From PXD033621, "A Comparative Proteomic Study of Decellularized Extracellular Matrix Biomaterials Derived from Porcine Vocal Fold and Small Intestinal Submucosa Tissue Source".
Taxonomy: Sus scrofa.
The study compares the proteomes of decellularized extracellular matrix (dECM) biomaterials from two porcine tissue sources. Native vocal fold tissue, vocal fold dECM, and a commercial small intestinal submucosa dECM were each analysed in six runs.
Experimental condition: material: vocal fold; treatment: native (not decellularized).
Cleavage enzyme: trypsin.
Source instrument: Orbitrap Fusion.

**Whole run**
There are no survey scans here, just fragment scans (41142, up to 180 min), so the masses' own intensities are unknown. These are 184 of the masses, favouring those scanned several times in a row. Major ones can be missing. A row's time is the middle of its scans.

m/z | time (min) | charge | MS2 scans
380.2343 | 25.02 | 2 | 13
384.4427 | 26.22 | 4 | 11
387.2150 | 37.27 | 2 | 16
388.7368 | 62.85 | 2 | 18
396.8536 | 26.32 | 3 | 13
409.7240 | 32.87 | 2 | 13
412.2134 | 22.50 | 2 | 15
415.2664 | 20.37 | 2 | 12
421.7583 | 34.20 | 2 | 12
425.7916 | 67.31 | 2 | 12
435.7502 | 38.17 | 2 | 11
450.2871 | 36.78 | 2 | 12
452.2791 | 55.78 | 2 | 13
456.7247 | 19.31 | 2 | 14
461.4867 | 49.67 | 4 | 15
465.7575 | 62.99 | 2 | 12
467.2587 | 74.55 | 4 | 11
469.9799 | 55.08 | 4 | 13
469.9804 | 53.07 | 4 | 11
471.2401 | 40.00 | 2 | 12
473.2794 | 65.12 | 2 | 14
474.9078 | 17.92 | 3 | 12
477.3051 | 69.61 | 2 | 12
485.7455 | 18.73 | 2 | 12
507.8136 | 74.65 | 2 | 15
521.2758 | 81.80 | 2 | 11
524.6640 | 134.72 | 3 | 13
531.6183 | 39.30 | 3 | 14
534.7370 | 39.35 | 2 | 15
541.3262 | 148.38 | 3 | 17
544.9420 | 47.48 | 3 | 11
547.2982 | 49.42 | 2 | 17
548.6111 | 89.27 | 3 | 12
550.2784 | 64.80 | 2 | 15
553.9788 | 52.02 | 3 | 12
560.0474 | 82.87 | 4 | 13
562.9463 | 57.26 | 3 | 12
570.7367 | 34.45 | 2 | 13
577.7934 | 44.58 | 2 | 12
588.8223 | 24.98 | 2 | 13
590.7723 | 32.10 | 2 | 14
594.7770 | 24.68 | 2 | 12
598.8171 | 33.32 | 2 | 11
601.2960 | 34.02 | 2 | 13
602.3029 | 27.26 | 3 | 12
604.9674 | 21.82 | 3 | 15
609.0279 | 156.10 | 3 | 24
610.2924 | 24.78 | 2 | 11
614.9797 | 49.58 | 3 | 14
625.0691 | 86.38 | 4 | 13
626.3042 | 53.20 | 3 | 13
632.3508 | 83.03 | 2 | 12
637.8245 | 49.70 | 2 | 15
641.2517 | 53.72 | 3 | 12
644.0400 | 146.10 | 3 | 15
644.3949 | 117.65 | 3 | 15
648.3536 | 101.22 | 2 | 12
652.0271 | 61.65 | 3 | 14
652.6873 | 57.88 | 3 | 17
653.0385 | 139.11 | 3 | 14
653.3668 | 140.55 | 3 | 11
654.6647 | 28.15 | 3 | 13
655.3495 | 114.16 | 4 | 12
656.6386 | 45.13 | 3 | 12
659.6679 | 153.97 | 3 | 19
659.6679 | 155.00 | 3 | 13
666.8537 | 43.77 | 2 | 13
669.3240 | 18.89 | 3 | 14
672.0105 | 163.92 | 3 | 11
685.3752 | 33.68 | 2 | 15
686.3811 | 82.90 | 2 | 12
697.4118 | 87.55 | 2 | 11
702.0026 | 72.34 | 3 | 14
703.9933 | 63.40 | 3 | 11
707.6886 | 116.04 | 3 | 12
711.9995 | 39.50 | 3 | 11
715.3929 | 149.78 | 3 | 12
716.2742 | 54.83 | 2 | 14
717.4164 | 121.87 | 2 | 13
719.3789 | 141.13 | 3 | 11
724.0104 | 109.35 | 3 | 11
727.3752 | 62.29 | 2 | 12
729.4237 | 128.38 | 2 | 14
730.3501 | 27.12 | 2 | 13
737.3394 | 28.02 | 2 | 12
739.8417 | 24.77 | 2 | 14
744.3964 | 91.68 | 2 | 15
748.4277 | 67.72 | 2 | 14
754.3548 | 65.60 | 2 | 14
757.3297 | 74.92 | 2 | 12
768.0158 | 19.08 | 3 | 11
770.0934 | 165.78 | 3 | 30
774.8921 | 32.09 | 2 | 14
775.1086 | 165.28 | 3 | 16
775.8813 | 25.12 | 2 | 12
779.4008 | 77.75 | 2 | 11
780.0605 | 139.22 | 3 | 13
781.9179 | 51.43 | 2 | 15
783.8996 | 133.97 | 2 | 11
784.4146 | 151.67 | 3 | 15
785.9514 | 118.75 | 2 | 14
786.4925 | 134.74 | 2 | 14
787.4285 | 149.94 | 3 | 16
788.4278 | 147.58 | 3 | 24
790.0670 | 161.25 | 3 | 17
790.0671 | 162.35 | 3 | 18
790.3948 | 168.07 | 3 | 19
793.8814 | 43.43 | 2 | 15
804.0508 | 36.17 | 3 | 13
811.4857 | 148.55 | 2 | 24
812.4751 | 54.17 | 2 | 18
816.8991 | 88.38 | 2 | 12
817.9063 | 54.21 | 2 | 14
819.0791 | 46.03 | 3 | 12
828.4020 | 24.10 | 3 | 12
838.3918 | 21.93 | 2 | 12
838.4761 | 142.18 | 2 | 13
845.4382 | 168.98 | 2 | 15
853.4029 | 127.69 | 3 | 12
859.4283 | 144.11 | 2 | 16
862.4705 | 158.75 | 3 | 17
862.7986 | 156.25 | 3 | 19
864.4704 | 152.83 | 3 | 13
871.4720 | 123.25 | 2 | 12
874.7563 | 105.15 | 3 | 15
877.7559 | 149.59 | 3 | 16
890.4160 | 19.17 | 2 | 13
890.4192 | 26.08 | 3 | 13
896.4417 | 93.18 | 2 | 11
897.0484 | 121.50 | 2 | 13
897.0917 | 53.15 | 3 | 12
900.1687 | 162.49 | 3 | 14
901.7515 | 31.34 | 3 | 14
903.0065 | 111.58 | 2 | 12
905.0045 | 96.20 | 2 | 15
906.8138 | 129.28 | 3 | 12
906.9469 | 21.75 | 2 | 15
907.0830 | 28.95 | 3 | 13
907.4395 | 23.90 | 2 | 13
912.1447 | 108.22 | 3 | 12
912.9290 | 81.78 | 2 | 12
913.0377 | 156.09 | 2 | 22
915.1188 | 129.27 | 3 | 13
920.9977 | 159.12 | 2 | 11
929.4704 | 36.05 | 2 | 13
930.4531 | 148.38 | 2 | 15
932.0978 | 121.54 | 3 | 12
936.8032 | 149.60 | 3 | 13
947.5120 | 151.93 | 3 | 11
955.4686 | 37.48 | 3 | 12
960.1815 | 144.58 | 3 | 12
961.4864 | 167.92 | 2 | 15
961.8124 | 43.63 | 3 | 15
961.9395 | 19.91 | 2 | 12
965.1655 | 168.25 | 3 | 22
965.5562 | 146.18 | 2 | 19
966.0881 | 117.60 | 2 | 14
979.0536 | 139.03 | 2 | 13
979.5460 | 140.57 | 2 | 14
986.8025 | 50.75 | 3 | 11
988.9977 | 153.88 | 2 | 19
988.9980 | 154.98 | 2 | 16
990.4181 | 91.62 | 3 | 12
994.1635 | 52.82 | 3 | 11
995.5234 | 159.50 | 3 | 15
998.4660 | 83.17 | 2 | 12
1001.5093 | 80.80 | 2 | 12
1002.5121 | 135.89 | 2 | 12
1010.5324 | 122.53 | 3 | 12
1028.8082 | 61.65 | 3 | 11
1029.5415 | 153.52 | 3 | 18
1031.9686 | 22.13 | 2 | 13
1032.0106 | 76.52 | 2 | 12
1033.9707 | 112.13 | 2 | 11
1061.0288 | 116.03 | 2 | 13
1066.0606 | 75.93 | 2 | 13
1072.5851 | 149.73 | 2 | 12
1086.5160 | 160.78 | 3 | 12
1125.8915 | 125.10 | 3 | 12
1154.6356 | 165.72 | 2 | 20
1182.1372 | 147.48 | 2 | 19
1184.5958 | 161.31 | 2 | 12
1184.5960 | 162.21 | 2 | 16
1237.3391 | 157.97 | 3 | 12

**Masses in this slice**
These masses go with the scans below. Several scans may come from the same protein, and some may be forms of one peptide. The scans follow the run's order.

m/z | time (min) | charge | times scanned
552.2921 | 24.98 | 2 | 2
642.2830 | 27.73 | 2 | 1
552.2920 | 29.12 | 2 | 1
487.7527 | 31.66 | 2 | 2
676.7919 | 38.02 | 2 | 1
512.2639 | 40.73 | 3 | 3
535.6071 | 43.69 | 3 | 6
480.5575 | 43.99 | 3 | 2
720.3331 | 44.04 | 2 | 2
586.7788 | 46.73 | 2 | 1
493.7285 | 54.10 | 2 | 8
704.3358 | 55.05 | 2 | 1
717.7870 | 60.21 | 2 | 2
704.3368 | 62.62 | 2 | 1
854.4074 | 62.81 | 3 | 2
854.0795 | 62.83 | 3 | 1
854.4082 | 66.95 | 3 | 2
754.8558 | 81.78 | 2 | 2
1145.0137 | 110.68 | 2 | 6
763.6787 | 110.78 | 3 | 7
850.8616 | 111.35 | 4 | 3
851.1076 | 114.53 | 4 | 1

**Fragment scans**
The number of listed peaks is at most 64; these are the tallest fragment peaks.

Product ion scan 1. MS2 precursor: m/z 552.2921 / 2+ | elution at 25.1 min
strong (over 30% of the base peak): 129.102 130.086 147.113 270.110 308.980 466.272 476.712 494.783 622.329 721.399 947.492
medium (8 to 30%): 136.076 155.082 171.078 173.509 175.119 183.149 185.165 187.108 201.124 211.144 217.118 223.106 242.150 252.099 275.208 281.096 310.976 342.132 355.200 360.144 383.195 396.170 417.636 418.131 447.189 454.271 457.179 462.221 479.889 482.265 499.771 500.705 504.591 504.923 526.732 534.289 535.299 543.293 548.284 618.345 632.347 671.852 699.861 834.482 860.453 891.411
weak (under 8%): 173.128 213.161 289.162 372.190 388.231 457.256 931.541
Matched peaks:
y1 147.113
y2 275.208
y4 535.299
y5 622.329
y6 721.399
y7 834.482
y8 931.541
y8 2+ 466.272
y9 2+ 494.783
b3 270.110
b4 383.195
b5 482.265
y1-H2O 129.102
y1-NH3 130.086
b3-H2O 252.099
a4 355.200
a5 454.271
prec-H2O 2+ 543.293
int(GP) 155.082
int(LV-CO) 185.165
int(VS) 187.108
int(PL) 211.144
int(LV) 213.161
Suggested sequence: N[+0.9840]GPLVSC[+58.0055]VKK
Probability: 99%

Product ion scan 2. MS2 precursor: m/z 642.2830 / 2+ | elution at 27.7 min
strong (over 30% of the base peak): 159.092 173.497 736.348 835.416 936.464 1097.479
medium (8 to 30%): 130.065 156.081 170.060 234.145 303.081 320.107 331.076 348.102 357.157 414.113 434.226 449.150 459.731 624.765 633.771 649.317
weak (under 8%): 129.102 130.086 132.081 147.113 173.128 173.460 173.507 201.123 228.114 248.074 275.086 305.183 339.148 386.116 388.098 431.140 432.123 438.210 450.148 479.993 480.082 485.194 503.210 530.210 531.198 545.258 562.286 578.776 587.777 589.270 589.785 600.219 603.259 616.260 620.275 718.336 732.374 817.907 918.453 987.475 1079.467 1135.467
Matched peaks:
y1 147.113
y2 234.145
y3 305.183
y4 434.226
y5 562.286
y6 649.317
y7 736.348
y8 835.416
y9 936.464
y10 1097.479
b2 348.102
b3 449.150
y1-H2O 129.102
y1-NH3 130.086
y5-NH3 545.258
y7-H2O 718.336
y9-H2O 918.453
y9-H2O 2+ 459.731
y10-H2O 1079.467
b3-H2O 431.140
b4-H2O 530.210
a2 320.107
prec-NH3 2+ 633.771
int(TV-CO) 173.128
int(TV) 201.123
imm W 159.092
Suggested sequence: WC[+58.0055]TVSSQEASK
Probability: 99%

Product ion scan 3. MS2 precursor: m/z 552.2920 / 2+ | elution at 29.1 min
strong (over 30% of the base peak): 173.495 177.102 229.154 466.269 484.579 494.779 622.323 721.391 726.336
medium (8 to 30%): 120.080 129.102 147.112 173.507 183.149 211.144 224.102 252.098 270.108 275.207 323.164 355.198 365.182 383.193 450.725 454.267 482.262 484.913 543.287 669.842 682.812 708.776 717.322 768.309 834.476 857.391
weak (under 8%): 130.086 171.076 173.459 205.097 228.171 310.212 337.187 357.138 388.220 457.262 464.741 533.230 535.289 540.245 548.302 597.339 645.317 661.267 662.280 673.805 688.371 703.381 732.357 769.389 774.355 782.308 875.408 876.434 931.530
Same precursor as scan 1, but 4 min later. Recurring here: scan 1's y2, y4, y5, y6, y7, y8, y8 2+ and y9 2+.
Matched peaks:
y1 147.112
y2 275.207
y4 535.289
y5 622.323
y6 721.391
y7 834.476
y8 931.530
y8 2+ 466.269
y9 2+ 494.779
b3 270.108
b4 383.193
b5 482.262
y1-H2O 129.102
y1-NH3 130.086
y6-H2O 703.381
y8-H2O 2+ 457.262
b3-H2O 252.098
b4-H2O 365.182
a4 355.198
a5 454.267
prec-H2O 2+ 543.287
int(PL-CO) 183.149
int(PL) 211.144
int(VK) 228.171
int(PLV) 310.212
Suggested sequence: N[+0.9840]GPLVSC[+58.0055]VKK
Probability: 99%

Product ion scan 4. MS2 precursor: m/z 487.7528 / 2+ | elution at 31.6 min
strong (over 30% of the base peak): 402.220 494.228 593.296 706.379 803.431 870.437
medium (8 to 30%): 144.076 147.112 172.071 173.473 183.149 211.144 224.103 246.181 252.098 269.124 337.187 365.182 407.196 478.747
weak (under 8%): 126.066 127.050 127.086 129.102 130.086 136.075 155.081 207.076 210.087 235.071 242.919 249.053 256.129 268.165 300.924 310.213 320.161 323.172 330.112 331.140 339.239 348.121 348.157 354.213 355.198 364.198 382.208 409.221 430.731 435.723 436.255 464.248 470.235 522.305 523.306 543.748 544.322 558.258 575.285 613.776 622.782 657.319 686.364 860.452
Matched peaks:
y1 147.112
y2 246.181
y3 407.196
y4 494.228
y5 593.296
y6 706.379
y7 803.431
y7 2+ 402.220
y8 860.452
y8 2+ 430.731
b2 172.071
b3 269.124
b4 382.208
y1-H2O 129.102
y1-NH3 130.086
y5-H2O 575.285
b3-NH3 252.098
b4-H2O 364.198
b4-NH3 365.182
b5-NH3 464.248
a2 144.076
a4 354.213
prec-H2O 2+ 478.747
int(GP-CO) 127.086
int(GP) 155.081
int(PL-CO) 183.149
int(PL) 211.144
int(SC[+58.0055]) 249.053
int(GPL) 268.165
int(PLV) 310.213
int(VSC[+58.0055]-H2O) 330.112
int(VSC[+58.0055]) 348.121
int(PLVSC[+58.0055]) 558.258
Suggested sequence: NGPLVSC[+58.0055]VK
Probability: 99%

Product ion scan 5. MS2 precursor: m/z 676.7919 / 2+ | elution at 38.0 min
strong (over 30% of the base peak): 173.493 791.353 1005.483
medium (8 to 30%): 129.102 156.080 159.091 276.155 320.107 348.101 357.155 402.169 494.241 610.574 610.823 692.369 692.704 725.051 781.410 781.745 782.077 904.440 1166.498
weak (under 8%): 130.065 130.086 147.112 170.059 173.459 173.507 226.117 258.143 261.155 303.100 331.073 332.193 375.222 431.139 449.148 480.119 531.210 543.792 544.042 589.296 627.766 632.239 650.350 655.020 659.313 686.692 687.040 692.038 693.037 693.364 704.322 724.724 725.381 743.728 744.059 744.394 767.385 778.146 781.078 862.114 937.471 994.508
Matched peaks:
y1 147.112
y2 261.155
y3 332.193
y5 589.296
y6 704.322
y7 791.353
y8 904.440
y9 1005.483
y10 1166.498
b2 348.101
b3 449.148
y1-H2O 129.102
y1-NH3 130.086
y9-H2O 2+ 494.241
b3-H2O 431.139
a2 320.107
imm W 159.091
Suggested sequence: WC[+58.0055]TISN[+0.9840]QEANK
Probability: 98%

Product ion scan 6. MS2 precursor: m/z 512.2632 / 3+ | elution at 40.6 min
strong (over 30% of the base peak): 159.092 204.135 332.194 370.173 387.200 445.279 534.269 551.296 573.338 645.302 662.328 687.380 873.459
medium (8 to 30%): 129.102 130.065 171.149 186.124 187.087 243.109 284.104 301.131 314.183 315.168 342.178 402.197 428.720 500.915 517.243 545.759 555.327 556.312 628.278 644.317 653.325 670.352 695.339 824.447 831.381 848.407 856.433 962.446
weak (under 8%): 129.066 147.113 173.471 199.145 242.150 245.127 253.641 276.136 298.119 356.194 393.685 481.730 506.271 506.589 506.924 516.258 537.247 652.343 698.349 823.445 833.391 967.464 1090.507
Matched peaks:
y1 147.113
y2 204.135
y3 332.194
y4 445.279
y5 573.338
y6 687.380
y7 873.459
b2 186.124
b4 387.200
b5 534.269
b6 662.328
b7 848.407
b8 962.446
b8 2+ 481.730
b9 1090.507
b9 2+ 545.759
y1-H2O 129.102
y3-H2O 314.183
y3-NH3 315.168
y5-NH3 556.312
y6-NH3 670.352
y7-NH3 856.433
y7-NH3 2+ 428.720
y12-NH3 2+ 695.339
b4-NH3 370.173
b5-H2O 516.258
b5-NH3 517.243
b6-H2O 644.317
b6-NH3 645.302
b7-NH3 831.381
b9-NH3 2+ 537.247
a5 506.271
prec-NH3 3+ 506.589
int(QL) 242.150
int(NQ) 243.109
int(FQ) 276.136
int(WN) 301.131
int(NQL) 356.194
imm W 159.092
prec-NH3 3+ 13C 506.924
Suggested sequence: KGSNFQWNQLQGK
Probability: 99%

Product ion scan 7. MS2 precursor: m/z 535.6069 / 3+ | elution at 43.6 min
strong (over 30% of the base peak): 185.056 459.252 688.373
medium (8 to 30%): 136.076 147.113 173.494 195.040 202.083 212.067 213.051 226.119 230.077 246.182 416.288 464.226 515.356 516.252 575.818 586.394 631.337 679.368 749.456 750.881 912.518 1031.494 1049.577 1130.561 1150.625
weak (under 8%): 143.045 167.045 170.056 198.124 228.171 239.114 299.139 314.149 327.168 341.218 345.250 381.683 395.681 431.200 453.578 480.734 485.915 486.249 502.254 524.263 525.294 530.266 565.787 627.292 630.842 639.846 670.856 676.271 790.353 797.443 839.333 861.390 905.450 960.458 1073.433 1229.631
Matched peaks:
y1 147.113
y2 246.182
y3 345.250
y4 416.288
y5 515.356
y6 586.394
y7 749.456
y8 912.518
y9 1049.577
y9 2+ 525.294
y10 1150.625
y10 2+ 575.818
y11 2+ 639.846
y12 2+ 688.373
y12 3+ 459.252
b2 230.077
y2-H2O 228.171
y11-H2O 2+ 630.842
y11-NH3 2+ 631.337
y12-H2O 2+ 679.368
b2-H2O 212.067
b2-NH3 213.051
b6-NH3 676.271
b7-NH3 839.333
b9-NH3 1073.433
a2 202.083
a3 299.139
int(PQ-CO) 198.124
int(PQ) 226.119
int(TH) 239.114
int(PQT) 327.168
int(AVAV) 341.218
int(PQTH) 464.226
int(PQTHY) 627.292
int(PQTHYY) 790.353
imm Y 136.076
Suggested sequence: DNPQTHYYAVAVVK
Probability: 99%

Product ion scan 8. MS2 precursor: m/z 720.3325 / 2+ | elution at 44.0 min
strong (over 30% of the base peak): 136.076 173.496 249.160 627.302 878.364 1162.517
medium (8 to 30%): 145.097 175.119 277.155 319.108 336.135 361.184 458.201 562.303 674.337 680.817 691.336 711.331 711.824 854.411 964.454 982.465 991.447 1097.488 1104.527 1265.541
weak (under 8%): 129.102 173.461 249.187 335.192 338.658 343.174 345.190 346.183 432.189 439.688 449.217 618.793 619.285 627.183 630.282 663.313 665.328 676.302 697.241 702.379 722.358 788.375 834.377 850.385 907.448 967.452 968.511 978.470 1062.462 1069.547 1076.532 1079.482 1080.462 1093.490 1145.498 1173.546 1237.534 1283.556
Matched peaks:
y1 175.119
y2 336.135
y3 449.217
y4 562.303
y5 691.336
y6 854.411
y7 982.465
y8 1097.488
y9 2+ 627.302
b3 343.174
b4 458.201
b7 878.364
b7 2+ 439.688
b8 991.447
b9 1104.527
b10 1265.541
y2-NH3 319.108
y3-NH3 432.189
y7-H2O 964.454
y8-H2O 1079.482
y8-NH3 1080.462
y9-NH3 2+ 618.793
y10-NH3 2+ 676.302
a9 1076.532
prec-H2O 2+ 711.331
prec-NH3 2+ 711.824
imm Y 136.076
Suggested sequence: ADRDQYELLC[+58.0055]R
Probability: 99%

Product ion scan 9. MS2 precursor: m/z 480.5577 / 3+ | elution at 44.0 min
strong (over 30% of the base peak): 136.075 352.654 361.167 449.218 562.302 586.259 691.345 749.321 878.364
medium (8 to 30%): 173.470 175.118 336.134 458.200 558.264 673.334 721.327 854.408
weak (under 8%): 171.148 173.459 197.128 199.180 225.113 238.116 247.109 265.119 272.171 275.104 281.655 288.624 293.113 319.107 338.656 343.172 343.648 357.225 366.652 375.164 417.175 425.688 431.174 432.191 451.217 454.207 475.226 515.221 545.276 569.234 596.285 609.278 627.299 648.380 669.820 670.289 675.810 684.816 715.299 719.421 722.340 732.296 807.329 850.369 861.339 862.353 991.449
Same neutral mass as scan 8, at another charge and at about the same time. Shared peaks include that scan's b8, y1, y2, y3, y4, y5, y6 and y9 2+.
Matched peaks:
y1 175.118
y2 336.134
y3 449.218
y3 2+ 225.113
y4 562.302
y4 2+ 281.655
y5 691.345
y6 854.408
y9 2+ 627.299
y10 2+ 684.816
b3 343.172
b4 458.200
b5 586.259
b6 749.321
b6 2+ 375.164
b7 878.364
b8 991.449
y2-NH3 319.107
y3-NH3 432.191
y4-NH3 545.276
y5-H2O 673.334
y10-H2O 2+ 675.810
b5-NH3 569.234
b6-NH3 732.296
b6-NH3 2+ 366.652
b7-NH3 861.339
b7-NH3 2+ 431.174
a5 558.264
a6 721.327
a7 850.369
int(YE-CO) 265.119
int(LC[+58.0055]) 275.104
int(YE) 293.113
int(DRDQ) 515.221
imm Y 136.075
Suggested sequence: ADRDQYELLC[+58.0055]R
Probability: 99%

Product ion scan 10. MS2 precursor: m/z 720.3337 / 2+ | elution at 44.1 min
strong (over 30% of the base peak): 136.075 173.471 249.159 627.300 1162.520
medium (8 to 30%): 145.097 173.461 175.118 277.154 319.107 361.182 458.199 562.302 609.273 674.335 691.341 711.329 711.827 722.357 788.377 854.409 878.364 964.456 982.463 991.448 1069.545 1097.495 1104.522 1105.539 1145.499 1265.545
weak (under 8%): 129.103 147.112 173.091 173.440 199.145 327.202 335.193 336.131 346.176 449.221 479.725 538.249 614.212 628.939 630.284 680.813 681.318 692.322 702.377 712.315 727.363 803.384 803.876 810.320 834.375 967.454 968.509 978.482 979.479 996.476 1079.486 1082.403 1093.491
Same neutral mass as scan 9, in a different charge state and at about the same time. Shared peaks include that scan's b8, y1, y2, y3, y4, y5, y6 and y9 2+.
Matched peaks:
y1 175.118
y2 336.131
y3 449.221
y4 562.302
y5 691.341
y5 2+ 346.176
y6 854.409
y7 982.463
y8 1097.495
y9 2+ 627.300
b4 458.199
b7 878.364
b8 991.448
b10 1265.545
y2-NH3 319.107
y7-H2O 964.456
y8-H2O 1079.486
prec-H2O 2+ 711.329
imm Y 136.075
Suggested sequence: ADRDQYELLC[+58.0055]R
Probability: 99%

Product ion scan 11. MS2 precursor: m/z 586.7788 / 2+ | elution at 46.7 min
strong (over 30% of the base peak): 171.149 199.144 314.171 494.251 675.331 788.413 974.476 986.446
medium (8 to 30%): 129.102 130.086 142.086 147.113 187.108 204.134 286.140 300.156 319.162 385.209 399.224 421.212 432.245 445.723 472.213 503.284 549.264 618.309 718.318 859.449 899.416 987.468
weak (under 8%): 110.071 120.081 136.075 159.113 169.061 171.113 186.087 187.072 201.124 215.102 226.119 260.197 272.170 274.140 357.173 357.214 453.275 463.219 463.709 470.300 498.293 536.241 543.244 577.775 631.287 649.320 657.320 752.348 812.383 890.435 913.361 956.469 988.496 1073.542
Matched peaks:
y1 147.113
y2 260.197
y3 421.212
y4 536.241
y5 649.320
y6 812.383
y7 899.416
y8 986.446
b2 274.140
b5 2+ 319.162
b6 752.348
b7 913.361
y1-H2O 129.102
y1-NH3 130.086
a1 159.113
prec-H2O 2+ 577.775
imm Y 136.075
Suggested sequence: K[+58.0055]SSYLDC[+58.0055]IK
Probability: 75%

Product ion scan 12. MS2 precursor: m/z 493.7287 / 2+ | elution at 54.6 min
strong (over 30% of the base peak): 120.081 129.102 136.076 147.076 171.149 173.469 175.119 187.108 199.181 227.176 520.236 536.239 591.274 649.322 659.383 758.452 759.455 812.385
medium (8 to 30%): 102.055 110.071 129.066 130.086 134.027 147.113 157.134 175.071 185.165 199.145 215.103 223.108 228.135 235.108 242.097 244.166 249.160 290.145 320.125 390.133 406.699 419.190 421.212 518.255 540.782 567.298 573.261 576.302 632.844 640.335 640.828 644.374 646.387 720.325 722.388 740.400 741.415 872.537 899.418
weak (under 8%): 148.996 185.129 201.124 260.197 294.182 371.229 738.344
Matched peaks:
y1 147.113
y2 260.197
y3 421.212
y4 536.239
y5 649.322
y6 812.385
y6 2+ 406.699
y7 899.418
b2 175.071
y1-H2O 129.102
y1-NH3 130.086
b3-H2O 320.125
a2 147.076
int(LDC[+58.0055]) 390.133
imm Y 136.076
Suggested sequence: SSYLDC[+58.0055]IK
Probability: 99%

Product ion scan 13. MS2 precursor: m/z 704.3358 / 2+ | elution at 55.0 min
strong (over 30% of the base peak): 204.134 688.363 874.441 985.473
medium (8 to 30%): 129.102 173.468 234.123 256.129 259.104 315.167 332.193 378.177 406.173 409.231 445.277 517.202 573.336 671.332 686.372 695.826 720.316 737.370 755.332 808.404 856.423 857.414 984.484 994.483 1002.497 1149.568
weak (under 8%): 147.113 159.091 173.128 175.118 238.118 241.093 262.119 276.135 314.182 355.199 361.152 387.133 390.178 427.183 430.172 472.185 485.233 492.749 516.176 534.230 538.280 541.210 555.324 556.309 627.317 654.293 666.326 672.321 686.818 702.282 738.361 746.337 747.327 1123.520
Relative to scan 6, this peptide measures about 127.11 Da lighter. Recurring here: that scan's y1, y2, y3, y4 and y5.
Matched peaks:
y1 147.113
y2 204.134
y3 332.193
y4 445.277
y5 573.336
y6 688.363
y7 874.441
y8 1002.497
y9 1149.568
b3 259.104
b4 406.173
b5 534.230
b6 720.316
y1-H2O 129.102
y3-H2O 314.182
y3-NH3 315.167
y5-NH3 556.309
y6-NH3 671.332
y7-NH3 857.414
y8-NH3 985.473
b3-H2O 241.093
b5-NH3 517.202
a4 378.177
prec-NH3 2+ 695.826
int(NF-CO) 234.123
int(NF) 262.119
int(FQ) 276.135
int(NFQ) 390.178
int(QWN[+0.9840]) 430.172
int(N[+0.9840]QLQ) 485.233
imm W 159.091
Suggested sequence: GSNFQWN[+0.9840]QLQGK
Probability: 99%

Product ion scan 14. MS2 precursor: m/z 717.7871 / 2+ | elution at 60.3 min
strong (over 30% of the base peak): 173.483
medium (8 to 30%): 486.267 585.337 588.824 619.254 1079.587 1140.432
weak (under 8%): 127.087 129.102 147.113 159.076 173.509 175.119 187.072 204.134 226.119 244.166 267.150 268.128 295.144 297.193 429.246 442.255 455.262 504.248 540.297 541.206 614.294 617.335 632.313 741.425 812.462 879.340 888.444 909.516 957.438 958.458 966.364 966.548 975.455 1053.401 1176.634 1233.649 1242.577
Matched peaks:
y1 175.119
y5 619.254
y7 879.340
y8 966.364
y9 1053.401
y10 1140.432
b2 295.144
a2 267.150
Suggested sequence: FFSSSC[+58.0055]VPC[+58.0055]ADR
Probability: 99%

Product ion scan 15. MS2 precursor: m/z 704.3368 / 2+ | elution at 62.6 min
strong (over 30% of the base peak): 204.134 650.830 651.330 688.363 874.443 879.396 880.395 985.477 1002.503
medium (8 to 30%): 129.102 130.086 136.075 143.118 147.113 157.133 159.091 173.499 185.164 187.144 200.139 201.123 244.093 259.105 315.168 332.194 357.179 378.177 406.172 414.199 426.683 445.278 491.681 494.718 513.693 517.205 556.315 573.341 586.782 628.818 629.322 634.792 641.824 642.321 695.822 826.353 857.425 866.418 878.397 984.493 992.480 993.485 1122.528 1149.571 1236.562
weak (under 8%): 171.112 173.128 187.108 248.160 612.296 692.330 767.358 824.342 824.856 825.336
The same precursor as scan 13, but 8 min later. The peaks in common include scan 13's y2, y3, y4, y5, y6, y7, y8 and y9.
Matched peaks:
y1 147.113
y2 204.134
y3 332.194
y4 445.278
y5 573.341
y6 688.363
y7 874.443
y8 1002.503
y9 1149.571
b3 259.105
b4 406.172
y1-H2O 129.102
y1-NH3 130.086
y2-NH3 187.108
y3-NH3 315.168
y5-NH3 556.315
y7-NH3 857.425
y8-NH3 985.477
b5-NH3 517.205
a4 378.177
prec-NH3 2+ 695.822
int(N[+0.9840]QL) 357.179
imm W 159.091
Suggested sequence: GSNFQWN[+0.9840]QLQGK
Probability: 98%

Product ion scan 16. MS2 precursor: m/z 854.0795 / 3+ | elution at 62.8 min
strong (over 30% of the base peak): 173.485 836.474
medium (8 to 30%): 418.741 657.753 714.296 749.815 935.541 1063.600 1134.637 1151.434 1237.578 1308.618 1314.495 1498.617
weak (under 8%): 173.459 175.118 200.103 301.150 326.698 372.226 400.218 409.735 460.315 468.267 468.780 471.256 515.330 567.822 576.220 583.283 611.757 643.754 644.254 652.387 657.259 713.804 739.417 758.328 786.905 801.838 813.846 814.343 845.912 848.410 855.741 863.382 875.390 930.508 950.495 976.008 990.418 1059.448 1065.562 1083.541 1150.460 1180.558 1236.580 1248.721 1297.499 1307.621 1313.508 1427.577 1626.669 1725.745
Matched peaks:
y1 175.118
y5 515.330
y6 652.387
y6 2+ 326.698
y7 739.417
y8 836.474
y8 2+ 418.741
y9 935.541
y10 1063.600
y11 1134.637
y11 2+ 567.822
b5 583.283
b7 875.390
b10 1313.508
b10 2+ 657.259
b11 2+ 713.804
y8-H2O 2+ 409.735
prec-NH3 3+ 848.410
Suggested sequence: RPVDDYENC[+58.0055]YLAQVPSHAVVAR
Probability: 99%

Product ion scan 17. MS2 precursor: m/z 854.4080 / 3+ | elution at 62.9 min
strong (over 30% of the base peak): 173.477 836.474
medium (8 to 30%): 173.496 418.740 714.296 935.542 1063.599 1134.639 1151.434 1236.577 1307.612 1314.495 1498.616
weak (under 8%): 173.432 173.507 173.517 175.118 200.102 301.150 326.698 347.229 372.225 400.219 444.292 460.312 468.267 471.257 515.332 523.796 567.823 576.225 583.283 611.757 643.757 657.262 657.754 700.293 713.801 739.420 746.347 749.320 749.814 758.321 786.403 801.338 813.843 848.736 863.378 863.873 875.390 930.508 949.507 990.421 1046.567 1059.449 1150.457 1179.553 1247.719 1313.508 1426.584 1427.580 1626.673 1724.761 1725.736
Relative to scan 16, this peptide measures about 0.99 Da heavier. The peaks in common include scan 16's y6 2+, y7, y8, y8 2+, y9, y10, y11 and y11 2+. Shifted by that mass, divided by the ion's charge: that scan's b10 to 1314.495, b10 2+ to 657.754, b11 2+ to 714.296.
Matched peaks:
y1 175.118
y4 444.292
y5 515.332
y6 2+ 326.698
y7 739.420
y8 836.474
y8 2+ 418.740
y9 935.542
y10 1063.599
y11 1134.639
y11 2+ 567.823
y12 1247.719
y14 2+ 786.403
b5 583.283
b6 746.347
b7 875.390
b8 990.421
b9 1151.434
b9 2+ 576.225
b10 1314.495
b10 2+ 657.754
b11 1427.580
b11 2+ 714.296
b12 1498.616
b12 2+ 749.814
b13 1626.673
b13 2+ 813.843
b14 1725.736
b14 2+ 863.378
y10-NH3 1046.567
y10-NH3 2+ 523.796
prec-NH3 3+ 848.736
int(AQ) 200.102
b14 2+ 13C 863.873
Suggested sequence: RPVDDYEN[+0.9840]C[+58.0055]YLAQVPSHAVVAR
Probability: 99%

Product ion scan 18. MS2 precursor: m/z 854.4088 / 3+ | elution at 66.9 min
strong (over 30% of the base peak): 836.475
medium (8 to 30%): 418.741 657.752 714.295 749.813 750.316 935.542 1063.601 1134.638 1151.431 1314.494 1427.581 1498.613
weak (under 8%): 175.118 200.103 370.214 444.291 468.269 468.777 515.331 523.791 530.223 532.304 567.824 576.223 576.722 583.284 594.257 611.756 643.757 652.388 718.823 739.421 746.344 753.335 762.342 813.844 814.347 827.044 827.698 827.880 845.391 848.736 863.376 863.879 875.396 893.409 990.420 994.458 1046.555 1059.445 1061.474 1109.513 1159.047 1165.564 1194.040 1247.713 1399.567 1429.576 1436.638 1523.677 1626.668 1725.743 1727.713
Same precursor as scan 17, but 4 min later. Recurring here: that scan's y7, y8, y8 2+, y9, y10, y11, y11 2+ and y12.
Matched peaks:
y1 175.118
y4 444.291
y5 515.331
y6 652.388
y7 739.421
y7 2+ 370.214
y8 836.475
y8 2+ 418.741
y9 935.542
y9 2+ 468.269
y10 1063.601
y10 2+ 532.304
y11 1134.638
y11 2+ 567.824
y12 1247.713
b5 583.284
b6 746.344
b7 875.396
b8 990.420
b9 1151.431
b9 2+ 576.223
b10 1314.494
b10 2+ 657.752
b11 1427.581
b11 2+ 714.295
b12 1498.613
b12 2+ 749.813
b13 1626.668
b13 2+ 813.844
b14 1725.743
b14 2+ 863.376
b21 2+ 1194.040
y10-NH3 2+ 523.791
prec-NH3 3+ 848.736
int(AQ) 200.103
b9 2+ 13C 576.722
b12 2+ 13C 750.316
b13 2+ 13C 814.347
b14 2+ 13C 863.879
Suggested sequence: RPVDDYEN[+0.9840]C[+58.0055]YLAQVPSHAVVAR
Probability: 99%

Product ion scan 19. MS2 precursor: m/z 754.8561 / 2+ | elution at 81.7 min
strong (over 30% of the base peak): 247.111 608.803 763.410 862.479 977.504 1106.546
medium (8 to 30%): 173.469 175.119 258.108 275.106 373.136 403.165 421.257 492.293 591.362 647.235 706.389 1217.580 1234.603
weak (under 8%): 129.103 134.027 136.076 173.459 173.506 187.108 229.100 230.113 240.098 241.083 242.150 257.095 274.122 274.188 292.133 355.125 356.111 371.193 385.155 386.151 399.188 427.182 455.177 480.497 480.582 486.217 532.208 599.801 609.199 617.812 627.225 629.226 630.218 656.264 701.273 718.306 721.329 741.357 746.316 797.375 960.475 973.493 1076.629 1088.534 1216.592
Matched peaks:
y1 175.119
y2 274.188
y3 421.257
y4 492.293
y5 591.362
y6 706.389
y7 763.410
y8 862.479
y9 977.504
y10 1106.546
y11 1234.603
y11 2+ 617.812
b2 275.106
b3 403.165
b4 532.208
b5 647.235
y9-NH3 960.475
y10-H2O 1088.534
y11-H2O 1216.592
y11-NH3 1217.580
y11-H2O 2+ 608.803
b2-H2O 257.095
b3-H2O 385.155
b5-H2O 629.226
a1 134.027
a2 247.111
int(QE-CO) 230.113
int(QE-H2O) 240.098
int(LQ) 242.150
int(QE) 258.108
int(QED-H2O) 355.125
int(LQE) 371.193
int(QED) 373.136
int(LQED) 486.217
Suggested sequence: C[+58.0055]LQEDVGDVAFVR
Probability: 99%

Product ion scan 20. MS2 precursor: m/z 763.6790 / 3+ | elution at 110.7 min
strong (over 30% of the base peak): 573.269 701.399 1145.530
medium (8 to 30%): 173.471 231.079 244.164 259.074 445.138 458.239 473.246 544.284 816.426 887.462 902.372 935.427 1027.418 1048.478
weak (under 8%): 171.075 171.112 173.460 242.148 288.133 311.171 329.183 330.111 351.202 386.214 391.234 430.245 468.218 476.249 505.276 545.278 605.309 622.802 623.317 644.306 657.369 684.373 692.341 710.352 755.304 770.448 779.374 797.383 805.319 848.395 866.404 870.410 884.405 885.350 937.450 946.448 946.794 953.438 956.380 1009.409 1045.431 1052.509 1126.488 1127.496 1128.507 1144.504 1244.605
Matched peaks:
y2 244.164
y3 391.234
y4 505.276
y6 701.399
y6 2+ 351.202
y7 816.426
y8 887.462
y9 1048.478
y10 1145.530
y10 2+ 573.269
y11 1244.605
y11 2+ 622.802
b2 171.112
b3 242.148
b4 329.183
b5 476.249
b6 623.317
b7 710.352
b8 797.383
b10 1045.431
b11 1144.504
y6-NH3 684.373
y10-NH3 1128.507
b4-H2O 311.171
b5-H2O 458.239
b6-H2O 605.309
b7-H2O 692.341
b8-H2O 779.374
b9-H2O 866.404
b10-H2O 1027.418
b11-H2O 1126.488
int(PC[+58.0055]-CO) 231.079
int(PC[+58.0055]) 259.074
int(PC[+58.0055]A) 330.111
int(PC[+58.0055]AD) 445.138
b11-H2O 13C 1127.496
Suggested sequence: AVASFFSSSC[+58.0055]VPC[+58.0055]ADPVNFPK
Probability: 99%

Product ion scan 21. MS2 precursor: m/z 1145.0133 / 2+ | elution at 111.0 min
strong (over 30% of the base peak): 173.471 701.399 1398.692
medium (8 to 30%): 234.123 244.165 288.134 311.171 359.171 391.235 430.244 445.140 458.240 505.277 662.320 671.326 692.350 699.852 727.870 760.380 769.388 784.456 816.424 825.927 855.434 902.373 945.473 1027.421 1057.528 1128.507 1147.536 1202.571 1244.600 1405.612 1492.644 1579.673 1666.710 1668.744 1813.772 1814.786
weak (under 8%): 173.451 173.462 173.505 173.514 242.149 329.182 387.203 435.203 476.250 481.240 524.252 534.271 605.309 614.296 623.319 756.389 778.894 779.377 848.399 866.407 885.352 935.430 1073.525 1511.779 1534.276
The same neutral mass as scan 20, at another charge and at about the same time. Recurring here: that scan's b5, b6, y2, y3, y4, y6, y7 and y11.
Matched peaks:
y2 244.165
y3 391.235
y4 505.277
y6 701.399
y7 816.424
y11 1244.600
y12 1405.612
y13 1492.644
y14 1579.673
y15 1666.710
y16 1813.772
b3 242.149
b4 329.182
b5 476.250
b6 623.319
y10-NH3 1128.507
y11-NH3 2+ 614.296
b4-H2O 311.171
b5-H2O 458.240
b6-H2O 605.309
b8-H2O 779.377
b9-H2O 866.407
b10-H2O 1027.421
int(NFP) 359.171
int(PC[+58.0055]AD) 445.140
y16 13C 1814.786
Suggested sequence: AVASFFSSSC[+58.0055]VPC[+58.0055]ADPVNFPK
Probability: 99%

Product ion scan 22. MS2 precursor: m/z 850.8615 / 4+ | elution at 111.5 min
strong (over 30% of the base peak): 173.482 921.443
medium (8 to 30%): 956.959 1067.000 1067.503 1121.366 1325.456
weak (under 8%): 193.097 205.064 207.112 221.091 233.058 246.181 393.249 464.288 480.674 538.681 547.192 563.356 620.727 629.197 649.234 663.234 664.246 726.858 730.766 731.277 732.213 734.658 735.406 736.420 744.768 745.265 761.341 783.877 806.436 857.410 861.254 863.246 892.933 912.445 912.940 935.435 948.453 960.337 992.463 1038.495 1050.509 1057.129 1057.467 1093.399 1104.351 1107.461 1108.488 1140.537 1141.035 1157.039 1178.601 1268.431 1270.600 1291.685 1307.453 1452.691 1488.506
Matched peaks:
y2 246.181
y3 393.249
y4 464.288
y5 563.356
y7 735.406
y8 806.436
y10 1050.509
y11 1178.601
y12 1291.685
y13 1452.691
y13 2+ 726.858
y14 2+ 783.877
y15 2+ 857.410
y16 2+ 892.933
y17 2+ 921.443
y18 2+ 956.959
y19 2+ 1038.495
y20 2+ 1067.000
y21 2+ 1140.537
y23 2+ 1270.600
b2 233.058
b6 732.213
b7 861.254
b9 1121.366
b10 1268.431
b11 1325.456
b11 2+ 663.234
b12 1488.506
b12 2+ 744.768
y17-H2O 2+ 912.445
y17-NH3 2+ 912.940
y18-NH3 2+ 948.453
b9-NH3 1104.351
b11-H2O 1307.453
a2 205.064
int(GY-CO) 193.097
int(GY) 221.091
b12 2+ 13C 745.265
y20 2+ 13C 1067.503
y21 2+ 13C 1141.035
Suggested sequence: C[+58.0055]AC[+58.0055]SNHEPYFGYAGAFNC[+58.0055]LKEDAGDVAFVK
Probability: 99%

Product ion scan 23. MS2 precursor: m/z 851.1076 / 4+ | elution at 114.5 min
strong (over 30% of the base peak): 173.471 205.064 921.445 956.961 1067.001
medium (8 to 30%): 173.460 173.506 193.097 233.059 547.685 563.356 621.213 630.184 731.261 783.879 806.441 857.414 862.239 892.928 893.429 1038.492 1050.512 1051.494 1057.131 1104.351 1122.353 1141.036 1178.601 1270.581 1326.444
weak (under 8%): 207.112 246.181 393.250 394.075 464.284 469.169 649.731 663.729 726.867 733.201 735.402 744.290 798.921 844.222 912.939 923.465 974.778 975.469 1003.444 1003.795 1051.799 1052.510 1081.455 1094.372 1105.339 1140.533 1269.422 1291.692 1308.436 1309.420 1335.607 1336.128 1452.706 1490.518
Compared with scan 22, the neutral mass is about 0.98 Da heavier. The peaks in common include scan 22's y14 2+, y15 2+, y16 2+, y17 2+, y18 2+, y19 2+, y20 2+ and y21 2+. Moved by the same mass: that scan's b6 to 733.201, b7 to 862.239, b9 to 1122.353, b10 to 1269.422, b11 to 1326.444.
Matched peaks:
y2 246.181
y3 393.250
y4 464.284
y5 563.356
y7 735.402
y8 806.441
y10 1050.512
y11 1178.601
y12 1291.692
y13 1452.706
y14 2+ 783.879
y15 2+ 857.414
y16 2+ 892.928
y17 2+ 921.445
y18 2+ 956.961
y19 2+ 1038.492
y20 2+ 1067.001
y21 2+ 1140.533
y27 3+ 1003.444
y28 3+ 1057.131
b2 233.059
b3 394.075
b6 733.201
b7 862.239
b9 1122.353
b10 1269.422
b11 1326.444
b11 2+ 663.729
y17-NH3 2+ 912.939
b7-H2O 844.222
b9-H2O 1104.351
b11-H2O 1308.436
b11-NH3 1309.420
a2 205.064
int(SN[+0.9840]HE) 469.169
y16 2+ 13C 893.429
y21 2+ 13C 1141.036
Suggested sequence: C[+58.0055]AC[+58.0055]SN[+0.9840]HEPYFGYAGAFNC[+58.0055]LKEDAGDVAFVK
Probability: 90%

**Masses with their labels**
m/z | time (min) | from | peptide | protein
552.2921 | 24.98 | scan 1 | N[+0.9840]GPLVSC[+58.0055]VKK | TF
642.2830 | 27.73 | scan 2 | WC[+58.0055]TVSSQEASK | a variant or close relative of TF
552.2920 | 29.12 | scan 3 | N[+0.9840]GPLVSC[+58.0055]VKK | TF
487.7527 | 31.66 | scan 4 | NGPLVSC[+58.0055]VK | TF
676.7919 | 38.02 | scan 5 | WC[+58.0055]TISN[+0.9840]QEANK | TF
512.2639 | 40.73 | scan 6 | KGSNFQWNQLQGK | TF
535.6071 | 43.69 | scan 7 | DNPQTHYYAVAVVK | TF
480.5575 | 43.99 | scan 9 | ADRDQYELLC[+58.0055]R | TF
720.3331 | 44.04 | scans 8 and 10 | ADRDQYELLC[+58.0055]R | TF
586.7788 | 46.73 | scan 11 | K[+58.0055]SSYLDC[+58.0055]IK (uncertain) | TF, if the peptide is right
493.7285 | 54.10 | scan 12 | SSYLDC[+58.0055]IK | TF
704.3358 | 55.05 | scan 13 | GSNFQWN[+0.9840]QLQGK | TF
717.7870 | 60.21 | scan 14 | FFSSSC[+58.0055]VPC[+58.0055]ADR | a variant or close relative of TF
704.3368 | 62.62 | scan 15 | GSNFQWN[+0.9840]QLQGK | TF
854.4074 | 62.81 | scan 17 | RPVDDYEN[+0.9840]C[+58.0055]YLAQVPSHAVVAR | TF (or a close relative)
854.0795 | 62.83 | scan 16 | RPVDDYENC[+58.0055]YLAQVPSHAVVAR | TF (or a close relative)
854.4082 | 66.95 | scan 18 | RPVDDYEN[+0.9840]C[+58.0055]YLAQVPSHAVVAR | TF (or a close relative)
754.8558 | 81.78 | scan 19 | C[+58.0055]LQEDVGDVAFVR | a variant or close relative of TF
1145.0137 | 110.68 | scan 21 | AVASFFSSSC[+58.0055]VPC[+58.0055]ADPVNFPK | TF
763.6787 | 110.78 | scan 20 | AVASFFSSSC[+58.0055]VPC[+58.0055]ADPVNFPK | TF
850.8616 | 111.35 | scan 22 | C[+58.0055]AC[+58.0055]SNHEPYFGYAGAFNC[+58.0055]LKEDAGDVAFVK | TF
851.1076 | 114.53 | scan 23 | C[+58.0055]AC[+58.0055]SN[+0.9840]HEPYFGYAGAFNC[+58.0055]LKEDAGDVAFVK | TF

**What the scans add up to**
- Scans 1, 2, 3, 4, 5, 6, 7, 8, 9, 10, 12, 13, 14, 15, 16, 17, 18, 19, 20, 21, 22 and 23: 14 peptides of Serotransferrin (TF, P09571) or of its close relatives. Scan 11 may belong here too.